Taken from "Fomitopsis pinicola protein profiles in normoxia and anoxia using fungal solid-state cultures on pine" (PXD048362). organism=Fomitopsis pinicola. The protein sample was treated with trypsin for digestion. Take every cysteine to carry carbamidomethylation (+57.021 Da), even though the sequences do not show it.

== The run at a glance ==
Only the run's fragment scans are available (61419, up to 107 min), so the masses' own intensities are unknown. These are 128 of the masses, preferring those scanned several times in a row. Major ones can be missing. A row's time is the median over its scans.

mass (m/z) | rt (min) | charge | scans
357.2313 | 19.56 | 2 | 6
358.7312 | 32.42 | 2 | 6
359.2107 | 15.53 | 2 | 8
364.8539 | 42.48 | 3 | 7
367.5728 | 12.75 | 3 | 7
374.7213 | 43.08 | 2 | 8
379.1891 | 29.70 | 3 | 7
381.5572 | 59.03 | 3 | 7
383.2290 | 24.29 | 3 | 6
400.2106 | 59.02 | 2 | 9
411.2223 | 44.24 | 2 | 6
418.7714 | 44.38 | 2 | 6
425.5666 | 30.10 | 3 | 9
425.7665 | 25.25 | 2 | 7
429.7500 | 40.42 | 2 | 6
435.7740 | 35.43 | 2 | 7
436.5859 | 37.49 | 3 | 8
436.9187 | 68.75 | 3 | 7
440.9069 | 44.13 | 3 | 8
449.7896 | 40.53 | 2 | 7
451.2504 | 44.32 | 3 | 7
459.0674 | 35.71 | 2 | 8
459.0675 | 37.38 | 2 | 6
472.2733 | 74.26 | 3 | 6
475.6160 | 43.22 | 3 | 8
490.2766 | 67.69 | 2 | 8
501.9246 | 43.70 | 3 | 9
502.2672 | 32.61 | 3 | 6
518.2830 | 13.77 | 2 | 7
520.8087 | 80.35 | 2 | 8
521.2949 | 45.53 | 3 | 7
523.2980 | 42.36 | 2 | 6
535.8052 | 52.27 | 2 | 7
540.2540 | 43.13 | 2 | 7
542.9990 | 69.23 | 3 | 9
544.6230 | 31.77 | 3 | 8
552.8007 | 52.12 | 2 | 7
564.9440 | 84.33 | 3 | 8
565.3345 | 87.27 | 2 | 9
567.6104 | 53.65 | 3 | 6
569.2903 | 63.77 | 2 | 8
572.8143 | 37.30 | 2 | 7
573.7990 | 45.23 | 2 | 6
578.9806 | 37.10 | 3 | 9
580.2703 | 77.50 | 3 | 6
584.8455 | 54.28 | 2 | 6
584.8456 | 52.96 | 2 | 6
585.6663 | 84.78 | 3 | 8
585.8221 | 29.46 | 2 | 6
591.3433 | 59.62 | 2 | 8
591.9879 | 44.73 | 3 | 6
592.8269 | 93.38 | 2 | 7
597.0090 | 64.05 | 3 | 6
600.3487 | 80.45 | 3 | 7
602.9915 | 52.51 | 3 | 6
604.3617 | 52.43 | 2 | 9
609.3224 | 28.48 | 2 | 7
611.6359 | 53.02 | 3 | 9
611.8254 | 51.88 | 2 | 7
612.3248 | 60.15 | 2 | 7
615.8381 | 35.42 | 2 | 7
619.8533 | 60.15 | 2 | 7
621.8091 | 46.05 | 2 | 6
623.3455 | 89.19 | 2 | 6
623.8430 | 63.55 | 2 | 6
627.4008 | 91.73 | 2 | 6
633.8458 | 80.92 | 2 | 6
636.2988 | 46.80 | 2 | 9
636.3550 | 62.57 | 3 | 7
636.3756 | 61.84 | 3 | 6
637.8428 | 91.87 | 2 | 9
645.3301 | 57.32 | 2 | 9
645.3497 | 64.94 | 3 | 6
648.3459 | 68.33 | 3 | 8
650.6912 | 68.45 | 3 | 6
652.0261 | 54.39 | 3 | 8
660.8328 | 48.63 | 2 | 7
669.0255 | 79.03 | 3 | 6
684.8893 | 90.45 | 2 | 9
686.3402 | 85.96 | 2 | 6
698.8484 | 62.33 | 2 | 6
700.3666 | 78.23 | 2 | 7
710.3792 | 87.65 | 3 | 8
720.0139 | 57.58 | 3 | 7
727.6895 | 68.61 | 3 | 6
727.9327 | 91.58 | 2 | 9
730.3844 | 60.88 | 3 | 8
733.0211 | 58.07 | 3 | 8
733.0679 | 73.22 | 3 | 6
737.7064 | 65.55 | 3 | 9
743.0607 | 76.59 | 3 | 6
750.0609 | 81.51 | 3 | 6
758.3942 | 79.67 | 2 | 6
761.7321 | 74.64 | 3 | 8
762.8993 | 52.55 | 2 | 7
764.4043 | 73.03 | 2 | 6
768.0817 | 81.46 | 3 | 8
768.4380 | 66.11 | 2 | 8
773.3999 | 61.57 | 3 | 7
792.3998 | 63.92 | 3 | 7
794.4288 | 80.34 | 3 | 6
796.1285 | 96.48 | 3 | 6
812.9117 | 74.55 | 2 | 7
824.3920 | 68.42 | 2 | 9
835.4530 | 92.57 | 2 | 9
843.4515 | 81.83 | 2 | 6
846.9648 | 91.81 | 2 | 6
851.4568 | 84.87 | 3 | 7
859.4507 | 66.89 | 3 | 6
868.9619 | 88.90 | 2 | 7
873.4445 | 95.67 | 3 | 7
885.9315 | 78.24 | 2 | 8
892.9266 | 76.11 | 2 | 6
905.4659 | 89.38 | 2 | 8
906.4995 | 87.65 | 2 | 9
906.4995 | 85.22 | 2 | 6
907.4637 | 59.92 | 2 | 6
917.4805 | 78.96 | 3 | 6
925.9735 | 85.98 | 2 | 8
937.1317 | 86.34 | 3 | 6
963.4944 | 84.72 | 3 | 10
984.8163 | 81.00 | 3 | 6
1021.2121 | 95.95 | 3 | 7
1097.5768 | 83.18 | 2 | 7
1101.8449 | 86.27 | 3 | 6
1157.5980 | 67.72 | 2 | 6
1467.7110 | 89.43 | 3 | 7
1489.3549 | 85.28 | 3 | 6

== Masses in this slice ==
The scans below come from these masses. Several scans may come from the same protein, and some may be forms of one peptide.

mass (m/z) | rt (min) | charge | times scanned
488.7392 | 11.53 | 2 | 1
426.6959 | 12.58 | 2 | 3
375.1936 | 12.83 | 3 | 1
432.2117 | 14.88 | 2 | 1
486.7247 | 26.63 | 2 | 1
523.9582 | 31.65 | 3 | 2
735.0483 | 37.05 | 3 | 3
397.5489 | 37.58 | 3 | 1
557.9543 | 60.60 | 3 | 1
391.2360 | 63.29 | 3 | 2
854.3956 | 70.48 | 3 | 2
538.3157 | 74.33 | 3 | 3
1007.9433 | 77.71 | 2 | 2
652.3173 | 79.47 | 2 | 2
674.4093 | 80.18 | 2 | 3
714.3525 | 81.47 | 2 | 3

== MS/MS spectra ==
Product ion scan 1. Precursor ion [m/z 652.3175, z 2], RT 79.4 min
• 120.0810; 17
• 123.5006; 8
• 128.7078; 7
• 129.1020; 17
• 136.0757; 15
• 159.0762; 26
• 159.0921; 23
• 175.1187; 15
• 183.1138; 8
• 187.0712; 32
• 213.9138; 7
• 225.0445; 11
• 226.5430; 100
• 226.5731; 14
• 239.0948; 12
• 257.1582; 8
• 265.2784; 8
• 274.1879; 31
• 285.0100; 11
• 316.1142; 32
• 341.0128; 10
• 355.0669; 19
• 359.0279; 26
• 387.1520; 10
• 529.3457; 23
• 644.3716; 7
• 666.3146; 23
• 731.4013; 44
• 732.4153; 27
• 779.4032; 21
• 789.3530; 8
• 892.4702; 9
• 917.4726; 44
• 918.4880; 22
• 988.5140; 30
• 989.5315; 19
Assignment: DAEAWSDAILGR - confident
From: Ubiquitin thioesterase OTU (FOMPIDRAFT_1154771, S8ET30, Fomitopsis schrenkii)
Explained peaks:
y7	731.4013
y8	917.4726
b2	187.0712
b3	316.1142
y9	988.5140
a2	159.0762
y5	529.3457
immonium W	159.0921
y1	175.1187
b4	387.1520
y6	644.3716

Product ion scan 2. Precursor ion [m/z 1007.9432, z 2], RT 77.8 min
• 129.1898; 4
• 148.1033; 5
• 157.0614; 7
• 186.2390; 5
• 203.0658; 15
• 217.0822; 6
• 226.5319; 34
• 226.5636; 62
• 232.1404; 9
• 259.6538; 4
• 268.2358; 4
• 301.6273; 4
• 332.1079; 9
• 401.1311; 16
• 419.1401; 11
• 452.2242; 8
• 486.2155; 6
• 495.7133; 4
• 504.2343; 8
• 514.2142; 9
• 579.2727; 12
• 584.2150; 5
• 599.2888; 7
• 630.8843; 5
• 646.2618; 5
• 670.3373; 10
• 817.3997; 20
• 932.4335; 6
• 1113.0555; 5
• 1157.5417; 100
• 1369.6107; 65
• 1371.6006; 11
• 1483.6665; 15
Assignment: SDESLNPDPQDFAFGYGR - confident
From: Cytochrome P450 (FOMPIDRAFT_1023064, S8E9Z2, Fomitopsis schrenkii)
Explained peaks:
y10	1157.5417
y12	1369.6107
y7	817.3997
b4-H2O	401.1311
y13	1483.6665
b2	203.0658
y10++	579.2727
b4	419.1401
y6	670.3373
b3	332.1079
y2	232.1404
b5-H2O	514.2142
y4	452.2242
y5	599.2888
y8	932.4335
internal ES	217.0822
b6	646.2618

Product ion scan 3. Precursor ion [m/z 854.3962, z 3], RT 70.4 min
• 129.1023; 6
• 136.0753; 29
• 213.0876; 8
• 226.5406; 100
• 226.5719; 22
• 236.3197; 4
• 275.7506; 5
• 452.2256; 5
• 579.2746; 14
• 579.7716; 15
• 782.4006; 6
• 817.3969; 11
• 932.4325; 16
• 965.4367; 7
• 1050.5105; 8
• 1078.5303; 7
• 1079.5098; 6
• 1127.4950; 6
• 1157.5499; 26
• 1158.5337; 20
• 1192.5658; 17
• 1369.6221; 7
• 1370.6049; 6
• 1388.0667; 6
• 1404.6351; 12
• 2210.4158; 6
Compared with scan 2, this peptide measures about 546.29 Da heavier. Shared peaks include that scan's y4, y7, y8, y10, y10++ and y12. Moved by the same mass: scan 2's b4 to 965.4367 (b8 here), b6 to 1192.5658 (b10 here).
Assignment: YLNRSDESLNPDPQDFAFGYGR - fairly confident
From: Cytochrome P450 (FOMPIDRAFT_1023064, S8E9Z2, Fomitopsis schrenkii)
Explained peaks:
immonium Y	136.0753
y10	1157.5499
b10	1192.5658
y8	932.4325
y10++ iso1	579.7716
y10++	579.2746
b12	1404.6351
y7	817.3969
internal PD	213.0876
y12	1369.6221
b8	965.4367
b9	1078.5303
y4	452.2256

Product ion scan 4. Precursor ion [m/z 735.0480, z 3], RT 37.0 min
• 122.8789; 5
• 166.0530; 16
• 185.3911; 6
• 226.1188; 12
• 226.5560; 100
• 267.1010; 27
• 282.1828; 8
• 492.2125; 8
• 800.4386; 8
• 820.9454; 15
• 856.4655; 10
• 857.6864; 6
Assignment: IPALPRPAHTVSTQGNAPQTM(ox) - fairly confident
From: Ribosomal protein L21e (FOMPIDRAFT_1024264, S8E7S7, Fomitopsis schrenkii)
Explained peaks:
y2	267.1010
y1	166.0530
b16++	820.9454
b17++	856.4655
y4	492.2125
b3	282.1828

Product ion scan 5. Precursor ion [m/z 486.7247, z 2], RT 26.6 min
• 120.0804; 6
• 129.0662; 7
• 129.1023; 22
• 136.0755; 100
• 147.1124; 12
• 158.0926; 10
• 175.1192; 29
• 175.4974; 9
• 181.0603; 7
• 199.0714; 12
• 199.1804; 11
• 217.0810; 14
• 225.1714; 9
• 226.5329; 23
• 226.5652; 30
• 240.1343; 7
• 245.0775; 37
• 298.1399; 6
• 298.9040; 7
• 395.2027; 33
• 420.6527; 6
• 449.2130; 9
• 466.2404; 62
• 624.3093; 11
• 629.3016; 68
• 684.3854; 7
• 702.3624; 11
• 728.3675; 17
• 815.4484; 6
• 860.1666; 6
Assignment: EDVYAGYR - confident
From: Cytochrome P450 (FOMPIDRAFT_1023064, S8E9Z2, Fomitopsis schrenkii)
Explained peaks:
immonium Y	136.0755
y5	629.3016
y4	466.2404
b2	245.0775
y3	395.2027
y1	175.1192
y6	728.3675
a2	217.0810
y1-NH3	158.0926
y4-NH3	449.2130
internal AG	129.0662

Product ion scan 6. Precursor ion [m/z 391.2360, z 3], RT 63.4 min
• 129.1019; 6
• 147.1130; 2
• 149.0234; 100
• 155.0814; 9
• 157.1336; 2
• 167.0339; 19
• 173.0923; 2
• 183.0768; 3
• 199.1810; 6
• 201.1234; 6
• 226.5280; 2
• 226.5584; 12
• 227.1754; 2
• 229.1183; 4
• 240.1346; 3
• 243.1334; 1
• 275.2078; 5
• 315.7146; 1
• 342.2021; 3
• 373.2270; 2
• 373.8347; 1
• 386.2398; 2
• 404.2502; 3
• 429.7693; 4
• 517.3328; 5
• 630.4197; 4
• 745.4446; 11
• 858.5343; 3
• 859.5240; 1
Assignment: EAIIDLLEKK - fairly confident / EAILDLLEKK - doubtful
Leucine and isoleucine cannot be told apart here.
From: Cytochrome P450 (FOMPIDRAFT_1023064, S8E9Z2, Fomitopsis schrenkii)
Explained peaks, taking the likeliest candidate:
y6	745.4446
y1-H2O	129.1019
y2	275.2078
y4	517.3328
y5	630.4197
y7++	429.7693
b2-H2O	183.0768
y7	858.5343
internal IID	342.2021
y3	404.2502
a2	173.0923
y6++	373.2270
y1	147.1130
y3-H2O	386.2398
y5++	315.7146

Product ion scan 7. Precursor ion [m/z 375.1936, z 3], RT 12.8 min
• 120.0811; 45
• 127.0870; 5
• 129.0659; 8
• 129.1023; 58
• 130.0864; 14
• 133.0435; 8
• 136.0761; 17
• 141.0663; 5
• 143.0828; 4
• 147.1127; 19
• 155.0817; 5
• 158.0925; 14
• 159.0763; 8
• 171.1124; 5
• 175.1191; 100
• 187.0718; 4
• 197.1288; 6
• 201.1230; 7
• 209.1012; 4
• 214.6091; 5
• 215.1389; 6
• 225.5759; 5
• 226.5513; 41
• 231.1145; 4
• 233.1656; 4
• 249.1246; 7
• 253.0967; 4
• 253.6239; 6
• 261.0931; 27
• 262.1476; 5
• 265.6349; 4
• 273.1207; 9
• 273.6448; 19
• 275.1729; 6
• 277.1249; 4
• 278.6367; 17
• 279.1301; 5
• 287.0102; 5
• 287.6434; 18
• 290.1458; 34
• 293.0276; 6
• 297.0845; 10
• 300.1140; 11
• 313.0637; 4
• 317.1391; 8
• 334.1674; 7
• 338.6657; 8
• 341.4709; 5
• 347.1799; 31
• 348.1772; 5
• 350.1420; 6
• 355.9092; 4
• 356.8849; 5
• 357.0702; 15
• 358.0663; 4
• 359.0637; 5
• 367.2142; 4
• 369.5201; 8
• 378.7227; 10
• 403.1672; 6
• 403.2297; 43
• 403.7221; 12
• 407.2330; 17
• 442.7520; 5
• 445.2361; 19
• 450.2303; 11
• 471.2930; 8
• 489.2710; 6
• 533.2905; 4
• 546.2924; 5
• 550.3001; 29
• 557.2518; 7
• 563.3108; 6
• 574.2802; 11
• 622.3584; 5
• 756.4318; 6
Assignment: CRKEFLDR - fairly confident
From: Ribosomal protein L21e (FOMPIDRAFT_1024264, S8E7S7, Fomitopsis schrenkii)
Explained peaks:
y1	175.1191
immonium F	120.0811
y3	403.2297
y2	290.1458
y4	550.3001
b3	445.2361
b4++	287.6434
b4-H2O++	278.6367
y1-NH3	158.0925
b2-NH3	300.1140
b4	574.2802
y2-NH3	273.1207
b2	317.1391
p-NH3+++	369.5201
a1	133.0435
b4-NH3	557.2518
b4-NH3++	279.1301
b3-NH3++	214.6091

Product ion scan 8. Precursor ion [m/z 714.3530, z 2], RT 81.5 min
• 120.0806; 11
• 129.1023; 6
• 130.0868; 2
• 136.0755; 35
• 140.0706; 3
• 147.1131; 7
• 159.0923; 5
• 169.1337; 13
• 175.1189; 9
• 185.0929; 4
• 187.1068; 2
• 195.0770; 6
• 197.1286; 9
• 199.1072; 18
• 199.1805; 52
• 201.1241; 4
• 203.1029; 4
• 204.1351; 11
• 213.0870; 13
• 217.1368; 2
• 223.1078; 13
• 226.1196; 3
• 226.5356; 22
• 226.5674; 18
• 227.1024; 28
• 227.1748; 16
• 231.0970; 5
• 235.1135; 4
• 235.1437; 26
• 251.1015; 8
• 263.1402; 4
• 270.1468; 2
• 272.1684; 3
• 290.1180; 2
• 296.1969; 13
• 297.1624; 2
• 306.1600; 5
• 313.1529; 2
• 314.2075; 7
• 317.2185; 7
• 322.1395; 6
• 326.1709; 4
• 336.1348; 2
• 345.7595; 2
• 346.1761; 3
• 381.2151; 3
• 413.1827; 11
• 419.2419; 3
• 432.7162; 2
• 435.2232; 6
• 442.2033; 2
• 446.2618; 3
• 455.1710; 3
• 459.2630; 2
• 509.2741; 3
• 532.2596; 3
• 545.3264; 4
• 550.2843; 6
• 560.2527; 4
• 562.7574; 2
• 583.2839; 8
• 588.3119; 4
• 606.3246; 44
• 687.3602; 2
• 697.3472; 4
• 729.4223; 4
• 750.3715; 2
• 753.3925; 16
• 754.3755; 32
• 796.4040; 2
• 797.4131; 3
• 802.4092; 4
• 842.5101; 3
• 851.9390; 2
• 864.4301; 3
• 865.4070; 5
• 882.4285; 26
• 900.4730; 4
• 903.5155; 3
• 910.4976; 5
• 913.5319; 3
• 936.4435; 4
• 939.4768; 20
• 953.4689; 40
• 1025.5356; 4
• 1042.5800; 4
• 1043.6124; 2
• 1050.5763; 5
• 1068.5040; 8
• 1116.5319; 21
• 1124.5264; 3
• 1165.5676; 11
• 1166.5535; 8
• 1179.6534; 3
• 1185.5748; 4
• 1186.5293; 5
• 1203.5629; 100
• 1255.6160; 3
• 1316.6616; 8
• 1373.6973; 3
Assignment: YVPEWFPGASFK - confident
From: Cytochrome P450 (FOMPIDRAFT_1023064, S8E9Z2, Fomitopsis schrenkii)
Explained peaks:
y6	606.3246
immonium Y	136.0755
a2	235.1437
b10-H2O	1116.5319
y8	939.4768
y7	753.3925
internal PEW	413.1827
y10	1165.5676
immonium F	120.0806
y9	1068.5040
y10++	583.2839
y1	147.1131
y1-H2O	129.1023
y4-NH3	435.2232
immonium W	159.0923
y6-H2O	588.3119
b2	263.1402
internal PEWF	560.2527
internal VPE	326.1709
y5	509.2741
y3	381.2151
internal PGA	226.1196
internal PGAS	313.1529
y1-NH3	130.0868
Probably co-isolated: ETLPVVMGHEFSGTIVELGK, 3+, precursor 715.04. Ions: y2 204.1351, b2 231.0970, y3 317.2185, y4 446.2618, y5 545.3264, y9 903.5155

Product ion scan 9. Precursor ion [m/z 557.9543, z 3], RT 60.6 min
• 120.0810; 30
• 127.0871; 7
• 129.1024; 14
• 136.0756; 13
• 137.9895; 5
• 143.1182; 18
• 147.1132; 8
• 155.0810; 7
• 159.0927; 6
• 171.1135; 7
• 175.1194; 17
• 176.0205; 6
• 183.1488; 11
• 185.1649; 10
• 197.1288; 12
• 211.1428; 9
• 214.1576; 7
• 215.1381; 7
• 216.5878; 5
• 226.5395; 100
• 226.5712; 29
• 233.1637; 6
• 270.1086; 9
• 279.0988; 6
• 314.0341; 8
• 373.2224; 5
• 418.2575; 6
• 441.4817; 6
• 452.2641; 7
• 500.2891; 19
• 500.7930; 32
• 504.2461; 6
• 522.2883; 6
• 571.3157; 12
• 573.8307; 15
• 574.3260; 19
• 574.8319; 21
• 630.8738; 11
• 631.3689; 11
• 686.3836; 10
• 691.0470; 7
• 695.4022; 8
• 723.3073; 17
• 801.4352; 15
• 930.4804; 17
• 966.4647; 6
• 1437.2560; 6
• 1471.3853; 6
Assignment: GPDYVPLEGGYLVHR - fairly confident
From: Ubiquitin thioesterase OTU (FOMPIDRAFT_1154771, S8ET30, Fomitopsis schrenkii)
Explained peaks:
y1	175.1194
y8	930.4804
y7	801.4352
immonium Y	136.0756
b3	270.1086
a2	127.0871
b2	155.0810
y9++	522.2883

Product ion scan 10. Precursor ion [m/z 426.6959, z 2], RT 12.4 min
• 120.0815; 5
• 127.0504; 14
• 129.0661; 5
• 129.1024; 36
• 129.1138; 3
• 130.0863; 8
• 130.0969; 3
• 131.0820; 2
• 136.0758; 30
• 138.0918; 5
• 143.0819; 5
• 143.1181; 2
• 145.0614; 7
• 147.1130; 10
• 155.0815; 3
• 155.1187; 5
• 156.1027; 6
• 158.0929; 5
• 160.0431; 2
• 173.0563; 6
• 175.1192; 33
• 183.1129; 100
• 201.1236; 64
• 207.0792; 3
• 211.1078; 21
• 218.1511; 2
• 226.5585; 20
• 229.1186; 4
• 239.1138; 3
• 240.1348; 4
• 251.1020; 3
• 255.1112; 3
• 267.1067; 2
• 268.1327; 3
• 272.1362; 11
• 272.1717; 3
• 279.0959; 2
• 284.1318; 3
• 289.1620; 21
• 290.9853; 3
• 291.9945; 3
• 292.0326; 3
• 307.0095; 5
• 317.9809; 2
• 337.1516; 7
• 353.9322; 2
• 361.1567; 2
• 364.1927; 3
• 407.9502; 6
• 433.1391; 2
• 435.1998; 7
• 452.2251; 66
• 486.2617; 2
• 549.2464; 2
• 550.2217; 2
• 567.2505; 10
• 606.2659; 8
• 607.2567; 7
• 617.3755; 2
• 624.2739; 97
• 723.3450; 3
Assignment: EVGDYNR - confident
From: Cytochrome P450 (FOMPIDRAFT_1023064, S8E9Z2, Fomitopsis schrenkii)
Explained peaks:
y5	624.2739
y3	452.2251
a2	201.1236
y1	175.1192
immonium Y	136.0758
b2-H2O	211.1078
y2	289.1620
y2-NH3	272.1362
y4	567.2505
y5-H2O	606.2659
internal GD-CO	145.0614
y3-NH3	435.1998
internal GD	173.0563
y1-NH3	158.0929
b2	229.1186
internal DY-CO	251.1020
immonium R	129.1138
y6	723.3450
b3-H2O	268.1327
y4++	284.1318
y4-H2O	549.2464
y4-NH3	550.2217
internal DY	279.0959

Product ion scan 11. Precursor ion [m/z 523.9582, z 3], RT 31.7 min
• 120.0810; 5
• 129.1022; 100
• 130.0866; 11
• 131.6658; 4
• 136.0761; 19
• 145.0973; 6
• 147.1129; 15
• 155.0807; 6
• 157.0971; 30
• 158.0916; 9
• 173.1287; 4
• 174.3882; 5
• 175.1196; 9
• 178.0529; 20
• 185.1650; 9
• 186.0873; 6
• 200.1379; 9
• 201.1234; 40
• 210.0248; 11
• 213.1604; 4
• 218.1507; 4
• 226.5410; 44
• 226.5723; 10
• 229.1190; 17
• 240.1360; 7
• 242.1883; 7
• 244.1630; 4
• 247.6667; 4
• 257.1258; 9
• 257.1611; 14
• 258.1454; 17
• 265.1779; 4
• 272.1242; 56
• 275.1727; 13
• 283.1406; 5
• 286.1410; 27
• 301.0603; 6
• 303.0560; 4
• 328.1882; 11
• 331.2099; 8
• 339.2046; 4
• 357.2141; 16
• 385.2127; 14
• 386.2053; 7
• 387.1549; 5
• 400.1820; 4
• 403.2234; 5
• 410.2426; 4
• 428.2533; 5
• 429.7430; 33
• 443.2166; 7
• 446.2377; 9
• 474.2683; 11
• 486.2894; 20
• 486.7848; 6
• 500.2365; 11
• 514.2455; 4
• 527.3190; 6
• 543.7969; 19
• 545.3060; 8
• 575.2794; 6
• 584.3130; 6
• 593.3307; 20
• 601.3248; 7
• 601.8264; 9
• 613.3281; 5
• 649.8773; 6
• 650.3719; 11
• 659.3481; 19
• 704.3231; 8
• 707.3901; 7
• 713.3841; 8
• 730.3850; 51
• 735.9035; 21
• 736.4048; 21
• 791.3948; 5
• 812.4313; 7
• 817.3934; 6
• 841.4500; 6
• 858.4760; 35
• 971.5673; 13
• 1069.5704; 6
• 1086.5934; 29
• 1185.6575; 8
Assignment: VGDIVDIKANAAQQK - confident
From: Ribosomal protein L21e (FOMPIDRAFT_1024264, S8E7S7, Fomitopsis schrenkii)
Explained peaks:
a2	129.1022
b3	272.1242
y7	730.3850
internal DI-CO	201.1234
y8	858.4760
y8++	429.7430
b2	157.0971
y10	1086.5934
internal GDI	286.1410
y14++ iso1	736.4048
y14++	735.9035
y11++	593.3307
y9++	486.2894
y6	659.3481
y10++	543.7969
internal DI	229.1190
y2-NH3	258.1454
a4	357.2141
y1	147.1129
b4	385.2127
y2-H2O	257.1611
y9	971.5673
y2	275.1727
internal DIV	328.1882
y4	474.2683
y1-NH3	130.0866
internal AN-CO	158.0916
internal IV-CO	185.1650
internal KA	200.1379
internal QQ	257.1258
y11	1185.6575
y5	545.3060
y3-NH3	386.2053
y13++	707.3901
internal DIVD	443.2166
internal AN	186.0873
y12++	649.8773
y8-NH3	841.4500
y10-NH3	1069.5704
internal DIKA	428.2533
internal IV	213.1604
Probably co-isolated: IKPANVELEEDGVR, 3+, precursor 523.61. Ions: y1 175.1196, b2 242.1883, y3 331.2099, y4 446.2377, y5 575.2794, y6 704.3231

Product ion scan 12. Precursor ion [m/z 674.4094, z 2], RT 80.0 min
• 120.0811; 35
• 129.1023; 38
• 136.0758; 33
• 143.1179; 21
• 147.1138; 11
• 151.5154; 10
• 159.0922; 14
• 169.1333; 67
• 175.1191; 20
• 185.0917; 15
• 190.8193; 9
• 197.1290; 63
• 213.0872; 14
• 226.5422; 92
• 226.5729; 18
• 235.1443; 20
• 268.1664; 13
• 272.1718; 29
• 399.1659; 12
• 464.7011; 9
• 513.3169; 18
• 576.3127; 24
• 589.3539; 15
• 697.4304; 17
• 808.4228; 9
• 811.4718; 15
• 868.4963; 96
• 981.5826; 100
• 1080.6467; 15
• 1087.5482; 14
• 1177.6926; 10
Assignment: GLPVLGNALQIPR - confident
From: Cytochrome P450 (FOMPIDRAFT_1023064, S8E9Z2, Fomitopsis schrenkii)
Explained peaks:
y9	981.5826
y8	868.4963
internal PV-CO	169.1333
internal PV	197.1290
y2	272.1718
a2	143.1179
y1	175.1191
y4	513.3169
y6	697.4304
y7	811.4718
y11++	589.3539
y10	1080.6467
b3	268.1664
y11	1177.6926

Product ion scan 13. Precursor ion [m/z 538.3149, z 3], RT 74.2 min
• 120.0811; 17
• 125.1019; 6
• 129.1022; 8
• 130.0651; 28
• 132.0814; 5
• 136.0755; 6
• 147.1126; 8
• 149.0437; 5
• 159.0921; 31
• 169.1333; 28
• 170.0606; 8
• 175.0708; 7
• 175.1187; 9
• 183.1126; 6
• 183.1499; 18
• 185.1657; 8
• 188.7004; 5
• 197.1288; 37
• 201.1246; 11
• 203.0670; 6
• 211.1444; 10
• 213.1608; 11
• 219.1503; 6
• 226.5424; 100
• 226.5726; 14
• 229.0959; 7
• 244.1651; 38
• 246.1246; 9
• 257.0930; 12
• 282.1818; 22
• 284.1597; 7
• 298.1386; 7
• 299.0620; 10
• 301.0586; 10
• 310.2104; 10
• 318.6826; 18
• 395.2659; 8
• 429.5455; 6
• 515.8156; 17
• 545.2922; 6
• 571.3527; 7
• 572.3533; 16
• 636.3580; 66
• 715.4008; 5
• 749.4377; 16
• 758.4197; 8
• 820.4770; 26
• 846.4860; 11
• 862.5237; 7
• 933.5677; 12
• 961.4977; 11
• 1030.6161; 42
Assignment: WSPVLPIALPHQVR - confident
From: Cytochrome P450 (FOMPIDRAFT_1023064, S8E9Z2, Fomitopsis schrenkii)
Explained peaks:
y5	636.3580
y9	1030.6161
immonium W	159.0921
y7	820.4770
internal PIA	282.1818
y5++	318.6826
y9++	515.8156
y10++	572.3533
y6	749.4377
y8	933.5677
b8-H2O	846.4860
internal PVL	310.2104
a2	246.1246
y1	175.1187
internal LPIA	395.2659
internal SPV	284.1597

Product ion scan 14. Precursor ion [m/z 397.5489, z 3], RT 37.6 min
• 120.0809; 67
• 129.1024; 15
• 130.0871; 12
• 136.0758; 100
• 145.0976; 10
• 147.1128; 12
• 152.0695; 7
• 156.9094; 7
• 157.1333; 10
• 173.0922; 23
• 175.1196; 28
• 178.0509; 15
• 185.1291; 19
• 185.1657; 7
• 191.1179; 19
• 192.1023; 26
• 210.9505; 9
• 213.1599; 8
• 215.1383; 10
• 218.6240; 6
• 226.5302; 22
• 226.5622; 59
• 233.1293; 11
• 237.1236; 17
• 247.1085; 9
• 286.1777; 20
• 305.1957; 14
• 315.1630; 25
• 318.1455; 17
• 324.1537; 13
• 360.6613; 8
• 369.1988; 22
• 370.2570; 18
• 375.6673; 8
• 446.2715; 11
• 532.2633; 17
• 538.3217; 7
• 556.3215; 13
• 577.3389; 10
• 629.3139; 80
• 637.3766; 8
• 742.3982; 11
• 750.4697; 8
Assignment: YTALLPYGHR - confident
From: Cytochrome P450 (FOMPIDRAFT_1023064, S8E9Z2, Fomitopsis schrenkii)
Explained peaks:
immonium Y	136.0758
y5	629.3139
y1	175.1196
y5++	315.1630
y3	369.1988
internal TAL	286.1777
y4	532.2633
b3-H2O	318.1455
a2	237.1236
y6	742.3982
b2-H2O	247.1085

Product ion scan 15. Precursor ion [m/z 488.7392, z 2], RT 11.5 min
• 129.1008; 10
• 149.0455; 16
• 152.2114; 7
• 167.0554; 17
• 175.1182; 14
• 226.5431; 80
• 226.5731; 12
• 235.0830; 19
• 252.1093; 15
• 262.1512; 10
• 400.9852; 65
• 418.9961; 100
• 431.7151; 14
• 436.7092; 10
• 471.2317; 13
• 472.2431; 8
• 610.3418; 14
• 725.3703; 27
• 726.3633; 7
Assignment: NHDGHVAAR - confident
From: Ribosomal protein L21e (FOMPIDRAFT_1024264, S8E7S7, Fomitopsis schrenkii)
Explained peaks:
y7	725.3703
b2-NH3	235.0830
b2	252.1093
y1	175.1182
y8++	431.7151
y6	610.3418

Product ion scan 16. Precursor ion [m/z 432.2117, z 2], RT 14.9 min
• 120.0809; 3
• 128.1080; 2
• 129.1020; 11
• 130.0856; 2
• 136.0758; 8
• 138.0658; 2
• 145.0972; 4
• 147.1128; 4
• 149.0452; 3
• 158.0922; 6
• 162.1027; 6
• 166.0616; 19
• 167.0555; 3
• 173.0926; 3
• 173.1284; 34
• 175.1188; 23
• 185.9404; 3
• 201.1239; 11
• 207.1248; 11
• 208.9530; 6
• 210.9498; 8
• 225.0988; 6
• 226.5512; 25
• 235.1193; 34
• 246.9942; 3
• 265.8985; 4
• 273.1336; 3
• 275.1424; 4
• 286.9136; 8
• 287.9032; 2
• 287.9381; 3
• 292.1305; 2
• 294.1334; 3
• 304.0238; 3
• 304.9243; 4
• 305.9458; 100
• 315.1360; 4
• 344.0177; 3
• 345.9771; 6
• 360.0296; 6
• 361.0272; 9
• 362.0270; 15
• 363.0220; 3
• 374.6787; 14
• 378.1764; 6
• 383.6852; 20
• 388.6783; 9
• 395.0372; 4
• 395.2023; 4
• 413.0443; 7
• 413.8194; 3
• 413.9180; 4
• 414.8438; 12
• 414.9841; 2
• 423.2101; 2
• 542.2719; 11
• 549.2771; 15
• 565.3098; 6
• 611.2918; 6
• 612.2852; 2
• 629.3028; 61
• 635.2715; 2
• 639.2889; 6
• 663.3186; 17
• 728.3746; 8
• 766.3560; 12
Assignment: PHSFGYR - fairly confident
From: Ribosomal protein L21e (FOMPIDRAFT_1024264, S8E7S7, Fomitopsis schrenkii)
Explained peaks:
y5	629.3028
b2	235.1193
y1	175.1188
y6++	383.6852
y6-H2O++	374.6787
y6	766.3560
a2	207.1248
y4	542.2719
immonium Y	136.0758
y3-NH3	378.1764
y1-NH3	158.0922
y5-H2O	611.2918
y3	395.2023
immonium F	120.0809
p-H2O++	423.2101
internal SFG	292.1305

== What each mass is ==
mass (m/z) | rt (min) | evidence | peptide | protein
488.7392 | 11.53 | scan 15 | NHDGHVAAR | Ribosomal protein L21e (S8E7S7)
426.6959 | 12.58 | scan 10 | EVGDYNR | Cytochrome P450 (S8E9Z2)
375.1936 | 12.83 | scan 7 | CRKEFLDR | Ribosomal protein L21e (S8E7S7)
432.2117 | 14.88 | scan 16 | PHSFGYR | Ribosomal protein L21e (S8E7S7)
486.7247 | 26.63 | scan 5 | EDVYAGYR | Cytochrome P450 (S8E9Z2)
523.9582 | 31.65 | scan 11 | VGDIVDIKANAAQQK | Ribosomal protein L21e (S8E7S7)
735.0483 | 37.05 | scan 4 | IPALPRPAHTVSTQGNAPQTM(ox) | Ribosomal protein L21e (S8E7S7)
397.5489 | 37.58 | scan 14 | YTALLPYGHR | Cytochrome P450 (S8E9Z2)
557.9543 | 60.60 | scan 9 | GPDYVPLEGGYLVHR | Ubiquitin thioesterase OTU (S8ET30)
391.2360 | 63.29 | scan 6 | EAIIDLLEKK | Cytochrome P450 (S8E9Z2)
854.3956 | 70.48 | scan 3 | YLNRSDESLNPDPQDFAFGYGR | Cytochrome P450 (S8E9Z2)
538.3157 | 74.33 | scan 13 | WSPVLPIALPHQVR | Cytochrome P450 (S8E9Z2)
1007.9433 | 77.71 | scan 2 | SDESLNPDPQDFAFGYGR | Cytochrome P450 (S8E9Z2)
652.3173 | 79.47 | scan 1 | DAEAWSDAILGR | Ubiquitin thioesterase OTU (S8ET30)
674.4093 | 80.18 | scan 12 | GLPVLGNALQIPR | Cytochrome P450 (S8E9Z2)
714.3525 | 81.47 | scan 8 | YVPEWFPGASFK | Cytochrome P450 (S8E9Z2)

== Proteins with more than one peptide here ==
- Scans 1 and 9: 2 peptides of Ubiquitin thioesterase OTU (FOMPIDRAFT_1154771, S8ET30, Fomitopsis schrenkii). These scans cover residues 119-133 and 171-182 of its 334 residues.
- Scans 2, 3, 5, 6, 8, 10, 12, 13 and 14: 9 peptides of Cytochrome P450 (FOMPIDRAFT_1023064, S8E9Z2, Fomitopsis schrenkii). These scans cover residues 32-44, 78-87, 109-118, 218-229, 234-240, 352-365, 367-374 and 406-427 of its 499 residues.
- Scans 4, 7, 11, 15 and 16: 5 peptides of Ribosomal protein L21e (FOMPIDRAFT_1024264, S8E7S7, Fomitopsis schrenkii). These scans cover residues 2-8, 36-50, 101-108, 112-120 and 131-151 of its 160 residues.